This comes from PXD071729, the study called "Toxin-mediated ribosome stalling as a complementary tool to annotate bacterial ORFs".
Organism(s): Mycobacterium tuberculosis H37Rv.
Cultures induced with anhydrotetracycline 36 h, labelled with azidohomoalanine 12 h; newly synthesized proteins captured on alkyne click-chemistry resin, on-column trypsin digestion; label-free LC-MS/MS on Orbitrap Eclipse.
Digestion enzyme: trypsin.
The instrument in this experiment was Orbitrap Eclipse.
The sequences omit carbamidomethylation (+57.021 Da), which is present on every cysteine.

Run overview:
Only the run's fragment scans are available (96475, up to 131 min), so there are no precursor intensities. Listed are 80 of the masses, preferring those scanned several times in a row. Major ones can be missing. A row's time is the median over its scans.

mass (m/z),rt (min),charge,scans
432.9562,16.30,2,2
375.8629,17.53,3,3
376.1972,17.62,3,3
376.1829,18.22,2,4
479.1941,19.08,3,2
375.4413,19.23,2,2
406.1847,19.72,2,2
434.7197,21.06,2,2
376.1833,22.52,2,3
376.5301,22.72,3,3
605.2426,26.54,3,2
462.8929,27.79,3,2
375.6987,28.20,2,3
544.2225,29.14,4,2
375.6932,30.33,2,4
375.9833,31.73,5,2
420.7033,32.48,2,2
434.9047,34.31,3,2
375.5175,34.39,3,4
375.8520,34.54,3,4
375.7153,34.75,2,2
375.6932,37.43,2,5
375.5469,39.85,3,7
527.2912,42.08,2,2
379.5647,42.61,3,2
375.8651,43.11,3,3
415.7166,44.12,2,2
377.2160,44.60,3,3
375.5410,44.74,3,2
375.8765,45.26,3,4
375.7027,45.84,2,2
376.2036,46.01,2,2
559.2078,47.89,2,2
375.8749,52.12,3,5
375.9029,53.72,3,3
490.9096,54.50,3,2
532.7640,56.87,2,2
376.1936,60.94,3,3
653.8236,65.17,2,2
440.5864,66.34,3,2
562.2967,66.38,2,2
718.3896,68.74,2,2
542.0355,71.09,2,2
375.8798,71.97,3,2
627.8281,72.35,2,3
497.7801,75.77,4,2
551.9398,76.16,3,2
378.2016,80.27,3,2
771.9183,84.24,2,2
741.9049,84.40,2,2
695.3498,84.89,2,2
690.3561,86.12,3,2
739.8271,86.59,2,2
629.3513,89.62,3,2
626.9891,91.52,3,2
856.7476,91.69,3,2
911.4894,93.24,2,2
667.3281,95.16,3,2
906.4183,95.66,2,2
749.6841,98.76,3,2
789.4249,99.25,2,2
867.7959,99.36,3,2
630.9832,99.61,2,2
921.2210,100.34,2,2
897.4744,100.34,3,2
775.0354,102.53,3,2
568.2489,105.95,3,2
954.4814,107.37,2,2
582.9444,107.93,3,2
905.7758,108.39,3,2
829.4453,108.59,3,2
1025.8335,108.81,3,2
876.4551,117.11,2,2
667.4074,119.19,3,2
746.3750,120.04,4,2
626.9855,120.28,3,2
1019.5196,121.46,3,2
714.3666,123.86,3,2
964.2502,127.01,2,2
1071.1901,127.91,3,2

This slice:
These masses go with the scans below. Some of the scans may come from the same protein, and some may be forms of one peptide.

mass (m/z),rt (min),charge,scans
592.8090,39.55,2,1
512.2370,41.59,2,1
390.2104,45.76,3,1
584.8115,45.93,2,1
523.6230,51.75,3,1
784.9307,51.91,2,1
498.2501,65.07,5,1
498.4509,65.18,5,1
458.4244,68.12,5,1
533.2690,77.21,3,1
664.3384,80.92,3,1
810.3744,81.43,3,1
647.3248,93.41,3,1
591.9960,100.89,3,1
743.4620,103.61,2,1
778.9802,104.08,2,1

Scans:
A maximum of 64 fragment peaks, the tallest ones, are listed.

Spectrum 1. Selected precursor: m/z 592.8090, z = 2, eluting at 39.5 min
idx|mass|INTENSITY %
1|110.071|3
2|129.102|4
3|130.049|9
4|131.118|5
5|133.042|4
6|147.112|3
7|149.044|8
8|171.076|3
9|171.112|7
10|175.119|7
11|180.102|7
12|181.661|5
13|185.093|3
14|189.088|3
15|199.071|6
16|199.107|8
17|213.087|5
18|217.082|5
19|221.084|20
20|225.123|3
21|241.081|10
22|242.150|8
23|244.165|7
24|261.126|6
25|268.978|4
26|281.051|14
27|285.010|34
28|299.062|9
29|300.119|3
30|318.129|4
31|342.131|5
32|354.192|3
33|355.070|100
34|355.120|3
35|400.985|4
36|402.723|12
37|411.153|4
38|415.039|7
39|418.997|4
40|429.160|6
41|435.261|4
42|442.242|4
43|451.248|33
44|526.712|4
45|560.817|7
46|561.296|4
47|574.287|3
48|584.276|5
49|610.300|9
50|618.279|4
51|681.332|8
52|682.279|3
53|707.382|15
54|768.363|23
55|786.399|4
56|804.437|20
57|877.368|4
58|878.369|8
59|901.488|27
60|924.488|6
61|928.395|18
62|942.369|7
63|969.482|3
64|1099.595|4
Peak assignments: 147.112: y1, 584.276: y5, 924.488: y8, 261.126: b2, 129.102: y1-H2O, 110.071: immonium H
Peptide candidates:
#1 LM[Oxidation]LQVHNEGK - good, 90%
Source protein: ATP-dependent Clp protease adapter protein ClpS (clpS, P9WPC1)

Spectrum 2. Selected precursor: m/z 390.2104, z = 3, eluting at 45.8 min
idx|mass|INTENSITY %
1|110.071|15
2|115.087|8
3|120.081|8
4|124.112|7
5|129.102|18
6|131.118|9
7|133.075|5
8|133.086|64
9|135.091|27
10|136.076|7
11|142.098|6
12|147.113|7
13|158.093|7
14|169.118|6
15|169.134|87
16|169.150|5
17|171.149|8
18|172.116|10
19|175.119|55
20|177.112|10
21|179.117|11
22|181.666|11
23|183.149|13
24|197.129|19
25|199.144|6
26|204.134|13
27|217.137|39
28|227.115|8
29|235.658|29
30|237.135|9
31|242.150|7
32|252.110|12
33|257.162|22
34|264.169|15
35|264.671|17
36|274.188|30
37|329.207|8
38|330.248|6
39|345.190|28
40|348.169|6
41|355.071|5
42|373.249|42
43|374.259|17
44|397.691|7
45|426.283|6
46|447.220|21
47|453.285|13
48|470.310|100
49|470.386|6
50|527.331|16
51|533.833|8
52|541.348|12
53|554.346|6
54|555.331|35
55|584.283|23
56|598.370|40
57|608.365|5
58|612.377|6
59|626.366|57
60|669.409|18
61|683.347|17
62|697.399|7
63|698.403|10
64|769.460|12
Peak assignments: 147.113: y1, 204.134: y2, 447.220: y4, 584.283: y5, 683.347: y6, 129.102: y1-H2O, 397.691: y7-NH3²⁺, 217.137: a2, 110.071: immonium H
Peptide candidates:
#1 LMLQVHNEGK - good, 90%
Source protein: ATP-dependent Clp protease adapter protein ClpS (clpS, P9WPC1)
Apparently also in the isolation window: TSRPLAAPVVR, charge 3, m/z 389.57; its peaks: 175.119: y1, 274.188: y2, 345.190: b3, 470.310: y4, 541.348: y5, 626.366: b6, 697.399: b7

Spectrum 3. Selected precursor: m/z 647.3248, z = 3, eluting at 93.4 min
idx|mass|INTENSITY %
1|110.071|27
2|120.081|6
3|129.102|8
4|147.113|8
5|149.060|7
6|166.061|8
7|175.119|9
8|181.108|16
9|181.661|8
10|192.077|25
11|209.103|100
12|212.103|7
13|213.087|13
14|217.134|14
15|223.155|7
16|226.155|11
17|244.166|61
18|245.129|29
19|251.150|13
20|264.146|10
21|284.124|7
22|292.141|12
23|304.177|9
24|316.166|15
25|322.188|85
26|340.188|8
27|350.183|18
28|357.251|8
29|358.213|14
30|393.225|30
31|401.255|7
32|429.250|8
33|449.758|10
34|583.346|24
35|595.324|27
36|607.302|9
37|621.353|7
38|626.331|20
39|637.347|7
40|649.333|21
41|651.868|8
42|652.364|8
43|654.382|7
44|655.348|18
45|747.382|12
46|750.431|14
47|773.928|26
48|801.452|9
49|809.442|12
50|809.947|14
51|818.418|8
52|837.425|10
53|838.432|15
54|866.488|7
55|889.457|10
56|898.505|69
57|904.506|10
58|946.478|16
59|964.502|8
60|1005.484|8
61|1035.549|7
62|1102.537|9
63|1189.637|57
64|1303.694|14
Peak assignments: 175.119: y1, 322.188: y2, 393.225: y3, 607.302: b5, 946.478: b8, 304.177: y2-H2O, 120.081: immonium F
Peptide candidates:
#1 MAKFEIPEGWMVQAFR - tentative, 45%
Source protein: Probable transposase (Rv2791c, O33333), if the peptide is right

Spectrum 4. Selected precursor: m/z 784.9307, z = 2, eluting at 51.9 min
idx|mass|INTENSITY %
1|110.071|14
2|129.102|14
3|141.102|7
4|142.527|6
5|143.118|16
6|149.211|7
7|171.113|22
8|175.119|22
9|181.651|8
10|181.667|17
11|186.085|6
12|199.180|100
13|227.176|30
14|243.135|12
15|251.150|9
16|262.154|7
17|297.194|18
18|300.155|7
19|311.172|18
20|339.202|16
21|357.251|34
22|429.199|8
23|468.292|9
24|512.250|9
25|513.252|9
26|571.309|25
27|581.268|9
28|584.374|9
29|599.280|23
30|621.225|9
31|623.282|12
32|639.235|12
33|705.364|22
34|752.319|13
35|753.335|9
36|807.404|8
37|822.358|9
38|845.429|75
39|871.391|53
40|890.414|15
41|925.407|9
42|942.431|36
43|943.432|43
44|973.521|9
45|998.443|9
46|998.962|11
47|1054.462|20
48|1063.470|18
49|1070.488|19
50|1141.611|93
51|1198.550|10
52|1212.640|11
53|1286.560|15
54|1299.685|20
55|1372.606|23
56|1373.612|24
Peak assignments: 175.119: y1, 845.429: y7, 973.521: y8, 1141.611: y10, 571.309: y10²⁺, 1212.640: y11, 1299.685: y12, 171.113: b2, 339.202: b4-H2O, 143.118: a2, 297.194: internal-PAK
Peptide candidates:
#1 AVVSAPAKPGTTWQR - firm, 99%
Source protein: ATP-dependent Clp protease adapter protein ClpS (clpS, P9WPC1)
Apparently also in the isolation window: LLEGEDAHLSSQQASGQSYSSR, charge 3, m/z 784.04; its peaks: 227.176: b2, 512.250: y4, 599.280: y5, 871.391: y8, 942.431: y9, 1070.488: y10, 1198.550: y11, 1372.606: y13

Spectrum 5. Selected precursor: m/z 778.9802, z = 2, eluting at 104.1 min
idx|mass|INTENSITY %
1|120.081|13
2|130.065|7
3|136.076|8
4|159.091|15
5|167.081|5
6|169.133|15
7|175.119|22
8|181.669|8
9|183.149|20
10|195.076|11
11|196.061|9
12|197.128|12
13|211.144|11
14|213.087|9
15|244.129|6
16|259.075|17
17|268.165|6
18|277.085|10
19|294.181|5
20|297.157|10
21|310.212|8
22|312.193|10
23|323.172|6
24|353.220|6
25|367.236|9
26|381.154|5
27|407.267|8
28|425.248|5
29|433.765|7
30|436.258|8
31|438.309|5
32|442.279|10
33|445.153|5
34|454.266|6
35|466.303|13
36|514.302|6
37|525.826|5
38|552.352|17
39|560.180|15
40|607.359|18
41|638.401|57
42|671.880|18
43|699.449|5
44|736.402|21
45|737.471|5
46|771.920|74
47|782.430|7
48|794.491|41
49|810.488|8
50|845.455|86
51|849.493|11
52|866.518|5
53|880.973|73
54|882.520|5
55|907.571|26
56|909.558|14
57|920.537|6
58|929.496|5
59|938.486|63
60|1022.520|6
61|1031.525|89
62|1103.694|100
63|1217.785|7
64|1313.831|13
Peak assignments: 175.119: y1, 442.279: y4, 638.401: y6, 737.471: y7, 794.491: y8, 907.571: y9, 1103.694: y11, 552.352: y11²⁺, 1313.831: y13, 244.129: b3, 454.266: b5, 425.248: y4-NH3, 323.172: b4-H2O, 436.258: b5-H2O, 268.165: internal-PLG, 294.181: internal-PVP, 310.212: internal-LPV, 312.193: internal-TPL, 353.220: internal-GVPV, 367.236: internal-PVIG, 407.267: internal-PLPV, 466.303: internal-PVIGV
Peptide candidates:
#1 AATPLPVIGVPVPLGR - firm, 99%
Source protein: N5-carboxyaminoimidazole ribonucleotide mutase (purE, P9WHM1)

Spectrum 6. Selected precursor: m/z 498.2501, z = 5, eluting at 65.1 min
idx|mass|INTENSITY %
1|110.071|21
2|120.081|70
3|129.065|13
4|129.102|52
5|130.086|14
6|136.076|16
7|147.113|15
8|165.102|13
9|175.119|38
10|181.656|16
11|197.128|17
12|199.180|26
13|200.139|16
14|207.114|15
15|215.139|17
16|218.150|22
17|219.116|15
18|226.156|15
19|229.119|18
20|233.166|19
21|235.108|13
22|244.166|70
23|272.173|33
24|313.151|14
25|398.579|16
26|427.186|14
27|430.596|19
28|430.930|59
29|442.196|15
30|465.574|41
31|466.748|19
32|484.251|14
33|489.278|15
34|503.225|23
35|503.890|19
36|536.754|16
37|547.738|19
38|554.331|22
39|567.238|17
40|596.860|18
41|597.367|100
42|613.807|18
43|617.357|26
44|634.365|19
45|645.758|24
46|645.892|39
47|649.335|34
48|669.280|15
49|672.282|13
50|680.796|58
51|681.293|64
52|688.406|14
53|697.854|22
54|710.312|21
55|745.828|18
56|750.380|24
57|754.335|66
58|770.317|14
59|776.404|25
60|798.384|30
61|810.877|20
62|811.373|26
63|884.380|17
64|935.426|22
Peak assignments: 147.113: y1, 218.150: y2, 484.251: y4, 798.384: y7, 935.426: y8, 536.754: y9²⁺, 680.796: y11²⁺, 754.335: y12²⁺, 503.225: y12³⁺, 810.877: y13²⁺, 200.139: b2, 554.331: b6, 129.102: y1-H2O, 130.086: y1-NH3, 710.312: y6-NH3, 672.282: y11-NH3²⁺, 745.828: y12-NH3²⁺, 197.128: b4-NH3²⁺, 313.151: internal-PSGA, 442.196: internal-PSGAE, 110.071: immonium H, 120.081: immonium F, 681.293: y11²⁺ iso1, 811.373: y13²⁺ iso1
Peptide candidates:
#1 AKLPSGAELLFCQHHANEHEAK - firm, 99%
Source protein: DUF7455 domain-containing protein (CAB90_03040, A0A2I7WAC2)

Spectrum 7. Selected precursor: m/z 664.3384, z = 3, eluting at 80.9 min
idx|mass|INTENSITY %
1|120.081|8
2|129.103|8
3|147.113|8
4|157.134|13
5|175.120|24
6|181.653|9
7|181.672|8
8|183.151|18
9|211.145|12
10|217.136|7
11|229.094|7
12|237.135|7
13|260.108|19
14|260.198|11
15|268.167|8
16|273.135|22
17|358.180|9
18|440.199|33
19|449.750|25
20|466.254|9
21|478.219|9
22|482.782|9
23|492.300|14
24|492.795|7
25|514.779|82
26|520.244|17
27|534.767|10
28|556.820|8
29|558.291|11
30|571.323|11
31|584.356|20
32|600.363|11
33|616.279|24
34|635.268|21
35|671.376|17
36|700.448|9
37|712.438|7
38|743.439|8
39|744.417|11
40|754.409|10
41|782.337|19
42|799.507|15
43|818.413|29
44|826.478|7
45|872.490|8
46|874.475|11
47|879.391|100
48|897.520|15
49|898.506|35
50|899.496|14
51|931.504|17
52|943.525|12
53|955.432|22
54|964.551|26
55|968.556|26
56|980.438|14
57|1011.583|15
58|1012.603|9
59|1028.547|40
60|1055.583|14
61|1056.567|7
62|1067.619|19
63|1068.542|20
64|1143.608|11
Peak assignments: 175.120: y1, 520.244: y4, 635.268: y5, 782.337: y6, 879.391: y7, 440.199: y7²⁺, 980.438: y8, 237.135: b2, 600.363: b5, 744.417: b7, 898.506: b9, 449.750: b9²⁺, 1011.583: b10, 556.820: b11²⁺, 268.167: internal-PGI, 120.081: immonium F
Peptide candidates:
#1 VHLHISGPGITPFDTEDR - firm, 99%
Source protein: Probable membrane protein (Rv0686, I6XVZ6)
Apparently also in the isolation window: ADIPIM[Oxidation]LGAEGPK, charge 2, m/z 664.35; its peaks: 147.113: y1, 558.291: y6, 671.376: y7, 818.413: y8, 931.504: y9, 1028.547: y10

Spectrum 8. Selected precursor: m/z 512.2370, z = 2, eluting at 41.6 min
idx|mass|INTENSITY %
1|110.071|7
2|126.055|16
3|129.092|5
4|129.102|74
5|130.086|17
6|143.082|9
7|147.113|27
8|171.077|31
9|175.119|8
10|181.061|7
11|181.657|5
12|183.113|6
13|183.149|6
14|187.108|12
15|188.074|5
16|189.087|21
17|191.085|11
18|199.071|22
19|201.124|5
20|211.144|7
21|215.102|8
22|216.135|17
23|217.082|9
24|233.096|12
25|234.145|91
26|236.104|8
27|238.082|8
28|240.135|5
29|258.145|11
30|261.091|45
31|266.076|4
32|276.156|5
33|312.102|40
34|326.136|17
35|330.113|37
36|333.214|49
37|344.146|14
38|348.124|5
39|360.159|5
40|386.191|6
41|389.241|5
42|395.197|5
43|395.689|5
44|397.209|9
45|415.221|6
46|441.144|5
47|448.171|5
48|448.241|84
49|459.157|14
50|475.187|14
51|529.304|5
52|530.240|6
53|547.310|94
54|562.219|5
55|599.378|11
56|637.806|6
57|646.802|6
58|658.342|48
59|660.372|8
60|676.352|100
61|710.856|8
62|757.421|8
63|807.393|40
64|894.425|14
Peak assignments: 147.113: y1, 234.145: y2, 333.214: y3, 448.241: y4, 547.310: y5, 676.352: y6, 807.393: y7, 894.425: y8, 217.082: b2, 348.124: b3, 129.102: y1-H2O, 130.086: y1-NH3, 216.135: y2-H2O, 529.304: y5-H2O, 658.342: y6-H2O, 395.197: y7-H2O²⁺, 395.689: y7-NH3²⁺, 199.071: b2-H2O, 330.113: b3-H2O, 459.157: b4-H2O, 189.087: a2, 187.108: internal-VS, 215.102: internal-VD, 233.096: internal-ME-CO, 261.091: internal-ME, 326.136: internal-EVD-H2O, 344.146: internal-EVD, 360.159: internal-MEV, 475.187: internal-MEVD
Peptide candidates:
#1 ESMEVDVSK - firm, 99%
Source protein: ATP-dependent Clp protease adapter protein ClpS (clpS, P9WPC1)

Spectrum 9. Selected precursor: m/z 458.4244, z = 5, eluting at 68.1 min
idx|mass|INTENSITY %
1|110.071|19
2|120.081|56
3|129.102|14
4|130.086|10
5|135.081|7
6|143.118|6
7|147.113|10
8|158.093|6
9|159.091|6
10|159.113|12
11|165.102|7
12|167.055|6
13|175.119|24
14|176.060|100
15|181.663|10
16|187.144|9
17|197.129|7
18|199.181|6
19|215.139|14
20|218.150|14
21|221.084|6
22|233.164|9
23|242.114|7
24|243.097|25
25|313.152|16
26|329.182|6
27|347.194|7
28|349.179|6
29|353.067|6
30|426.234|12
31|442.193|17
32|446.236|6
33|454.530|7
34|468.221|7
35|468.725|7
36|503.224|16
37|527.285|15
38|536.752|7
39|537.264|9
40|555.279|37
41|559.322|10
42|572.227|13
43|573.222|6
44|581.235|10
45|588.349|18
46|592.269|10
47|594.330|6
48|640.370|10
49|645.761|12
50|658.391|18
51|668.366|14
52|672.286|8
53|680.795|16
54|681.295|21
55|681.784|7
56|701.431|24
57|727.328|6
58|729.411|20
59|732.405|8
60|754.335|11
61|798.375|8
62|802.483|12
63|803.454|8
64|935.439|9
Against scan 6, the neutral mass is about 199.13 Da lighter. Recurring here: scan 6's y1, y2, y7, y8, y9²⁺, y11²⁺, y12²⁺ and y12³⁺.
Peak assignments: 147.113: y1, 218.150: y2, 347.194: y3, 727.328: y6, 798.375: y7, 935.439: y8, 468.221: y8²⁺, 536.752: y9²⁺, 680.795: y11²⁺, 754.335: y12²⁺, 503.224: y12³⁺, 426.234: b5, 555.279: b6, 668.366: b7, 129.102: y1-H2O, 130.086: y1-NH3, 329.182: y3-H2O, 592.269: y10-NH3²⁺, 672.286: y11-NH3²⁺, 537.264: b6-H2O, 527.285: a6, 640.370: a7, 242.114: internal-PSG, 313.152: internal-PSGA, 442.193: internal-PSGAE, 573.222: internal-FCQH, 110.071: immonium H, 120.081: immonium F, 468.725: y8²⁺ iso1, 681.295: y11²⁺ iso1
Peptide candidates:
#1 LPSGAELLFCQHHANEHEAK - firm, 99%
Source protein: DUF7455 domain-containing protein (CAB90_03040, A0A2I7WAC2)

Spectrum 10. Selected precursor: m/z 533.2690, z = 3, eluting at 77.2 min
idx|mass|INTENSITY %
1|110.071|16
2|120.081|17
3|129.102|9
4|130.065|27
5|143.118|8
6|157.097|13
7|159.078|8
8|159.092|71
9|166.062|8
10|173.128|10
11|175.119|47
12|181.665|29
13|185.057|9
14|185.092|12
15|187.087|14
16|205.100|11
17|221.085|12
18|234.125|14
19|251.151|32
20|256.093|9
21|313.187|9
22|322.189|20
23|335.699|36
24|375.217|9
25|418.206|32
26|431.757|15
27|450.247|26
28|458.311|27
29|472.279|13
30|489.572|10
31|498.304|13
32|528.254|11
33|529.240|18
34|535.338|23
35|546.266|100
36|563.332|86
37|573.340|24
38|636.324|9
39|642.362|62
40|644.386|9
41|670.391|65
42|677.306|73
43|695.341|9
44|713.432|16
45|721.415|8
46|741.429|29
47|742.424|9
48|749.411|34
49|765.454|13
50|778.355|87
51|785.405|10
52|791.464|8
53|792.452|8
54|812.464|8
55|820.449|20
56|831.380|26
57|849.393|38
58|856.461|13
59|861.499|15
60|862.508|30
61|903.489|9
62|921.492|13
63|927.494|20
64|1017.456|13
Peak assignments: 175.119: y1, 418.206: y3, 546.266: y4, 677.306: y5, 778.355: y6, 849.393: y7, 251.151: b2, 322.189: b3, 450.247: b5, 563.332: b6, 749.411: b7, 820.449: b8, 921.492: b9, 528.254: y4-H2O, 529.240: y4-NH3, 831.380: y7-H2O, 1017.456: y8-H2O, 375.217: b4-H2O, 903.489: b9-H2O, 535.338: a6, 721.415: a7, 792.452: a8, 313.187: internal-AAGL, 110.071: immonium H, 159.092: immonium W
Peptide candidates:
#1 LHAAGLWATMQQDR - firm, 99%
Source protein: ATP-dependent Clp protease adapter protein ClpS (clpS, P9WPC1)

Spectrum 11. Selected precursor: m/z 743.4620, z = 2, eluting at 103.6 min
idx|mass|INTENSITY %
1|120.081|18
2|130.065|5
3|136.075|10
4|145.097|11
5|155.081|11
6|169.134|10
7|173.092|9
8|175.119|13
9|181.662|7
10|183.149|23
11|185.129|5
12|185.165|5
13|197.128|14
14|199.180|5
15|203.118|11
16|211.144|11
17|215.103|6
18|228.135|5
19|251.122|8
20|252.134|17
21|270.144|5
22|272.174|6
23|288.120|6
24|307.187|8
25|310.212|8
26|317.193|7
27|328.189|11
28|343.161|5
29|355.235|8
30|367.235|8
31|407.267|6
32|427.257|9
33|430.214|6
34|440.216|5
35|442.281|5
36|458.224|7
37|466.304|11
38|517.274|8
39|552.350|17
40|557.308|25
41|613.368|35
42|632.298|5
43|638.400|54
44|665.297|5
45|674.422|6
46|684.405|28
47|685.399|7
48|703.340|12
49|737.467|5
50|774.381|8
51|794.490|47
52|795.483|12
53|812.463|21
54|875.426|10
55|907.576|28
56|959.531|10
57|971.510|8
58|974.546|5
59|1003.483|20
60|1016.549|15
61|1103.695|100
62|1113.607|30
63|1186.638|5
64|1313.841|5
Relative to scan 5, this peptide measures about 71.04 Da lighter. Shared peaks include scan 5's y4, y6, y7, y8, y9, y11, y11²⁺ and y13. Moved by the same mass: that scan's b3 to 173.092 (b2 here).
Peak assignments: 175.119: y1, 442.281: y4, 638.400: y6, 737.467: y7, 794.490: y8, 907.576: y9, 1103.695: y11, 552.350: y11²⁺, 1313.841: y13, 173.092: b2, 270.144: b3, 155.081: b2-H2O, 252.134: b3-H2O, 674.422: b7-H2O, 145.097: a2, 310.212: internal-LPV, 367.235: internal-PVIG, 407.267: internal-PLPV, 466.304: internal-PVIGV
Peptide candidates:
#1 ATPLPVIGVPVPLGR - firm, 99%
Source protein: N5-carboxyaminoimidazole ribonucleotide mutase (purE, P9WHM1)

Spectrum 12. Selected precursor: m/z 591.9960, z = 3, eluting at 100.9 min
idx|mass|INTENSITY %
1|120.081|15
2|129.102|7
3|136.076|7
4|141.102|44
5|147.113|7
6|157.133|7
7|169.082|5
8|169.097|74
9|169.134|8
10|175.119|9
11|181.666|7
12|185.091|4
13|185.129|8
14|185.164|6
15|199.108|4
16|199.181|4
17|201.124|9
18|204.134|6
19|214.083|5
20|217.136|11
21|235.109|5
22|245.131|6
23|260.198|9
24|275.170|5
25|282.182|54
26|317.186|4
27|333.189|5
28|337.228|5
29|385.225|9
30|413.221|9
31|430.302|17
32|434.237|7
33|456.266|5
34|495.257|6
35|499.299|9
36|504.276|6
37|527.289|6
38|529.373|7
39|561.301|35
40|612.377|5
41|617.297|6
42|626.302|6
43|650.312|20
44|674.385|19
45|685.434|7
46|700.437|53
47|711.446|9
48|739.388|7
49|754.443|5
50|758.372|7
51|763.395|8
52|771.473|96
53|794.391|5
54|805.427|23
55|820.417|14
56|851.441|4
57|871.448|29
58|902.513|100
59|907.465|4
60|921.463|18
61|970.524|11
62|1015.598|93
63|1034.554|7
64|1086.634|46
Peak assignments: 175.119: y1, 333.189: y3, 434.237: y4, 650.312: y6, 763.395: y7, 820.417: y8, 921.463: y9, 1034.554: y10, 612.377: b7
Peptide candidates:
#1 SGVLALAQITGLSETGTR - good, 90%
Source protein: Probable membrane protein (Rv0686, I6XVZ6)

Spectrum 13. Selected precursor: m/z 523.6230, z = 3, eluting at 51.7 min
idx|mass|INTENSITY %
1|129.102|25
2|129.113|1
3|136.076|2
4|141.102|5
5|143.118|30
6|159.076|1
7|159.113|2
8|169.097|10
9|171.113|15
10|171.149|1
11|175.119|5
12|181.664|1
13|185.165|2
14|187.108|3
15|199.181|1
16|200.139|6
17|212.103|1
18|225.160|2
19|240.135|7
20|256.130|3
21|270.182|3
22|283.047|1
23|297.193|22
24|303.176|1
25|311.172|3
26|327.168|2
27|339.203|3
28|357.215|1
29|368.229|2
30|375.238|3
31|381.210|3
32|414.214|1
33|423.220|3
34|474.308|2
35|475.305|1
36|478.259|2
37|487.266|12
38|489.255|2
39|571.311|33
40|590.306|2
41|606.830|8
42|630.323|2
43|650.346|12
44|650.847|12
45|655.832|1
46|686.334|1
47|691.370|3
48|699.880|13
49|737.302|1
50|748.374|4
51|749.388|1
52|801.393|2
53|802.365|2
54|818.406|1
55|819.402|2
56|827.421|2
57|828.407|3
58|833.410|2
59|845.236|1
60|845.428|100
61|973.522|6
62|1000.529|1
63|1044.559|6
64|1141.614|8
Same neutral mass as scan 4, in a different charge state and at about the same time. Shared peaks include scan 4's b2, y1, y7, y8, y10 and y10²⁺.
Peak assignments: 175.119: y1, 303.176: y2, 489.255: y3, 590.306: y4, 748.374: y6, 845.428: y7, 423.220: y7²⁺, 973.522: y8, 487.266: y8²⁺, 1044.559: y9, 1141.614: y10, 571.311: y10²⁺, 606.830: y11²⁺, 650.346: y12²⁺, 699.880: y13²⁺, 171.113: b2, 270.182: b3, 357.215: b4, 827.421: y7-H2O, 828.407: y7-NH3, 414.214: y7-H2O²⁺, 478.259: y8-H2O²⁺, 691.370: y13-NH3²⁺, 339.203: b4-H2O, 143.118: a2, 141.102: internal-AP-CO, 159.076: internal-SA, 159.113: internal-VS-CO, 169.097: internal-AP, 187.108: internal-VS, 200.139: internal-AK, 240.135: internal-APA, 256.130: internal-SAP, 297.193: internal-PAK, 327.168: internal-SAPA, 368.229: internal-APAK, 129.113: immonium R, 650.847: y12²⁺ iso1
Peptide candidates:
#1 AVVSAPAKPGTTWQR - firm, 99%
Source protein: ATP-dependent Clp protease adapter protein ClpS (clpS, P9WPC1)

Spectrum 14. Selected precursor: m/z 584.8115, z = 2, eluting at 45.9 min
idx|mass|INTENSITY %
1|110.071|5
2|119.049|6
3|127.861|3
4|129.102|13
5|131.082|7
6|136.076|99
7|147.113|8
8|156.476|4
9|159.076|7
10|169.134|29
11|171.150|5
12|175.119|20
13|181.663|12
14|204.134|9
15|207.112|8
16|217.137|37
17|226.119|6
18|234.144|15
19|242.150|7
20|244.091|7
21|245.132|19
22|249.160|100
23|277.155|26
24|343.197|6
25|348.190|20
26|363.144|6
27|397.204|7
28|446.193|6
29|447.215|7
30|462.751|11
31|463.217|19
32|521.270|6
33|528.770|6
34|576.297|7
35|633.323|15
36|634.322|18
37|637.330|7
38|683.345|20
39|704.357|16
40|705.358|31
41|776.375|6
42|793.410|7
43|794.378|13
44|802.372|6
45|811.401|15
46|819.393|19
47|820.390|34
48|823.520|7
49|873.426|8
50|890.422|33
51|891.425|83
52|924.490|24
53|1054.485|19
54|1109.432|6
Same neutral mass as scan 2, in a different charge state and at about the same time. Recurring here: that scan's y1, y2, y4 and y6.
Peak assignments: 147.113: y1, 204.134: y2, 447.215: y4, 683.345: y6, 811.401: y7, 924.490: y8, 462.751: y8²⁺, 245.132: b2, 129.102: y1-H2O, 794.378: y7-NH3, 397.204: y7-H2O²⁺, 217.137: a2, 576.297: precursor-NH3²⁺, 110.071: immonium H
Peptide candidates:
#1 LMLQVHNEGK - firm, 99%
Source protein: ATP-dependent Clp protease adapter protein ClpS (clpS, P9WPC1)
Apparently also in the isolation window: LYADAGLDNSK, charge 2, m/z 583.79; its peaks: 234.144: y2, 277.155: b2, 348.190: b3, 463.217: b4, 633.323: y6, 704.357: b7, 819.393: b8, 890.422: y9

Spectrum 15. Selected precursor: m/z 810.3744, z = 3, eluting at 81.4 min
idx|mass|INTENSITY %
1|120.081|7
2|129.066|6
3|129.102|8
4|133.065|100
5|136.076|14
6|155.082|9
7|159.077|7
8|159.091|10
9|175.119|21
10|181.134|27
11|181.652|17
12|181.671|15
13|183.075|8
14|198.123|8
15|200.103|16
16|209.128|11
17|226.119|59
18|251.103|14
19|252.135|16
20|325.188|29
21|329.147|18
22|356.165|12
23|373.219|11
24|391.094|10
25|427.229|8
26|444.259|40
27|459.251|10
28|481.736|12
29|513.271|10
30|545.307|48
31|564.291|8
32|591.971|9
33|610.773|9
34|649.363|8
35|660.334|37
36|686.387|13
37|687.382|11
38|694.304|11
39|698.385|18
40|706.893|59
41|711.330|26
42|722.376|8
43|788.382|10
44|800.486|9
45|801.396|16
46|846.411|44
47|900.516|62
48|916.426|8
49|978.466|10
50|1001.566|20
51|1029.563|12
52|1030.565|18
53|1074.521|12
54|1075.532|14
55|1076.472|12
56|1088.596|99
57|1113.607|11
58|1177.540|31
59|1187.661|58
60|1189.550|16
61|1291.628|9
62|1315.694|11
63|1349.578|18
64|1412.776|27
Peak assignments: nothing assigned
Peptide candidates: none found
Some peaks fit a peptide that may have been co-isolated: QGHLGAM[Oxidation]PATVCDDLWDTPATR, charge 3, m/z 810.04; its peaks: 175.119: y1, 444.259: y4, 545.307: y5, 564.291: b6, 660.334: y6, 711.330: b7, 846.411: y7, 1074.521: y9, 1189.550: y10, 1349.578: y11

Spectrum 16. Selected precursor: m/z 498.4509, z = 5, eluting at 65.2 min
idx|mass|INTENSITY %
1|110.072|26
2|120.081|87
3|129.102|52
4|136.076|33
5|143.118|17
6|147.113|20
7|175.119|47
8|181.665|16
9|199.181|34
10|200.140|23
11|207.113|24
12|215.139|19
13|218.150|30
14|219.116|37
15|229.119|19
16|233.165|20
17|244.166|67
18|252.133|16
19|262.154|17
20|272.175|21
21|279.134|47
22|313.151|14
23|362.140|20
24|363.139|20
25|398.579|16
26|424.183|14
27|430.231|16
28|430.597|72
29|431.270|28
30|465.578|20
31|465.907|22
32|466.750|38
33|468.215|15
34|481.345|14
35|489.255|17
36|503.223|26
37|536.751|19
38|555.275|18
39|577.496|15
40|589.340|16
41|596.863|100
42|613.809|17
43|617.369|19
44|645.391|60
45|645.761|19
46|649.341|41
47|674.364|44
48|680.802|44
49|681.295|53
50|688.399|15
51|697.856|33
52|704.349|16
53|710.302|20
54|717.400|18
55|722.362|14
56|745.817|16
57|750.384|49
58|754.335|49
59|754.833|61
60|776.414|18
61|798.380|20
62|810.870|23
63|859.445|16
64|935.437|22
Peak assignments: 147.113: y1, 218.150: y2, 798.380: y7, 935.437: y8, 468.215: y8²⁺, 536.751: y9²⁺, 680.802: y11²⁺, 754.335: y12²⁺, 503.223: y12³⁺, 810.870: y13²⁺, 200.140: b2, 129.102: y1-H2O, 710.302: y6-NH3, 745.817: y12-NH3²⁺, 313.151: internal-PSGA, 555.275: internal-PSGAEL, 110.072: immonium H, 120.081: immonium F, 754.833: y12²⁺ iso1
Peptide candidates:
#1 AKLPSGAELLFCQHHANEHEAK selected as M+1 - good, 90%
Source protein: DUF7455 domain-containing protein (CAB90_03040, A0A2I7WAC2)

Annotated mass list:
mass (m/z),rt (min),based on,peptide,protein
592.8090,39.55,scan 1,LM[Oxidation]LQVHNEGK,clpS
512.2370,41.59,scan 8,ESMEVDVSK,clpS
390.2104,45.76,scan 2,LMLQVHNEGK,clpS
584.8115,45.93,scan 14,LMLQVHNEGK,clpS
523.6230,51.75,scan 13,AVVSAPAKPGTTWQR,clpS
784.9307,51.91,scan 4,AVVSAPAKPGTTWQR,clpS
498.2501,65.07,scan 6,AKLPSGAELLFCQHHANEHEAK,DUF7455 domain-containing protein (A0A2I7WAC2)
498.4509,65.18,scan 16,AKLPSGAELLFCQHHANEHEAK selected as M+1,DUF7455 domain-containing protein (A0A2I7WAC2)
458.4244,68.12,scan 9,LPSGAELLFCQHHANEHEAK,DUF7455 domain-containing protein (A0A2I7WAC2)
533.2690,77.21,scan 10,LHAAGLWATMQQDR,clpS
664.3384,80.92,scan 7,VHLHISGPGITPFDTEDR,Probable membrane protein (I6XVZ6)
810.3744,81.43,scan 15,unknown,-
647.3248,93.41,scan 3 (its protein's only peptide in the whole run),MAKFEIPEGWMVQAFR (only a guess),"Probable transposase (O33333), if the peptide is right (rests on one peptide)"
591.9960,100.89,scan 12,SGVLALAQITGLSETGTR,Probable membrane protein (I6XVZ6)
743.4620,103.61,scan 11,ATPLPVIGVPVPLGR,purE
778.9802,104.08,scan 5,AATPLPVIGVPVPLGR,purE

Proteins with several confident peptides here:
- Scans 1, 2, 4, 8, 10, 13 and 14: 4 peptides of ATP-dependent Clp protease adapter protein ClpS (clpS, P9WPC1). These scans cover residues 2-16, 61-70 and 79-101 of its 101 residues.
- Scans 5 and 11: 2 peptides of N5-carboxyaminoimidazole ribonucleotide mutase (purE, P9WHM1). These scans cover residues 82-97 of its 174 residues.
- Scans 6, 9 and 16: 2 peptides of DUF7455 domain-containing protein (CAB90_03040, A0A2I7WAC2). These scans cover residues 27-48 of its 62 residues.
- Scans 7 and 12: 2 peptides of Probable membrane protein (Rv0686, I6XVZ6). These scans cover residues 74-91 and 100-117 of its 265 residues.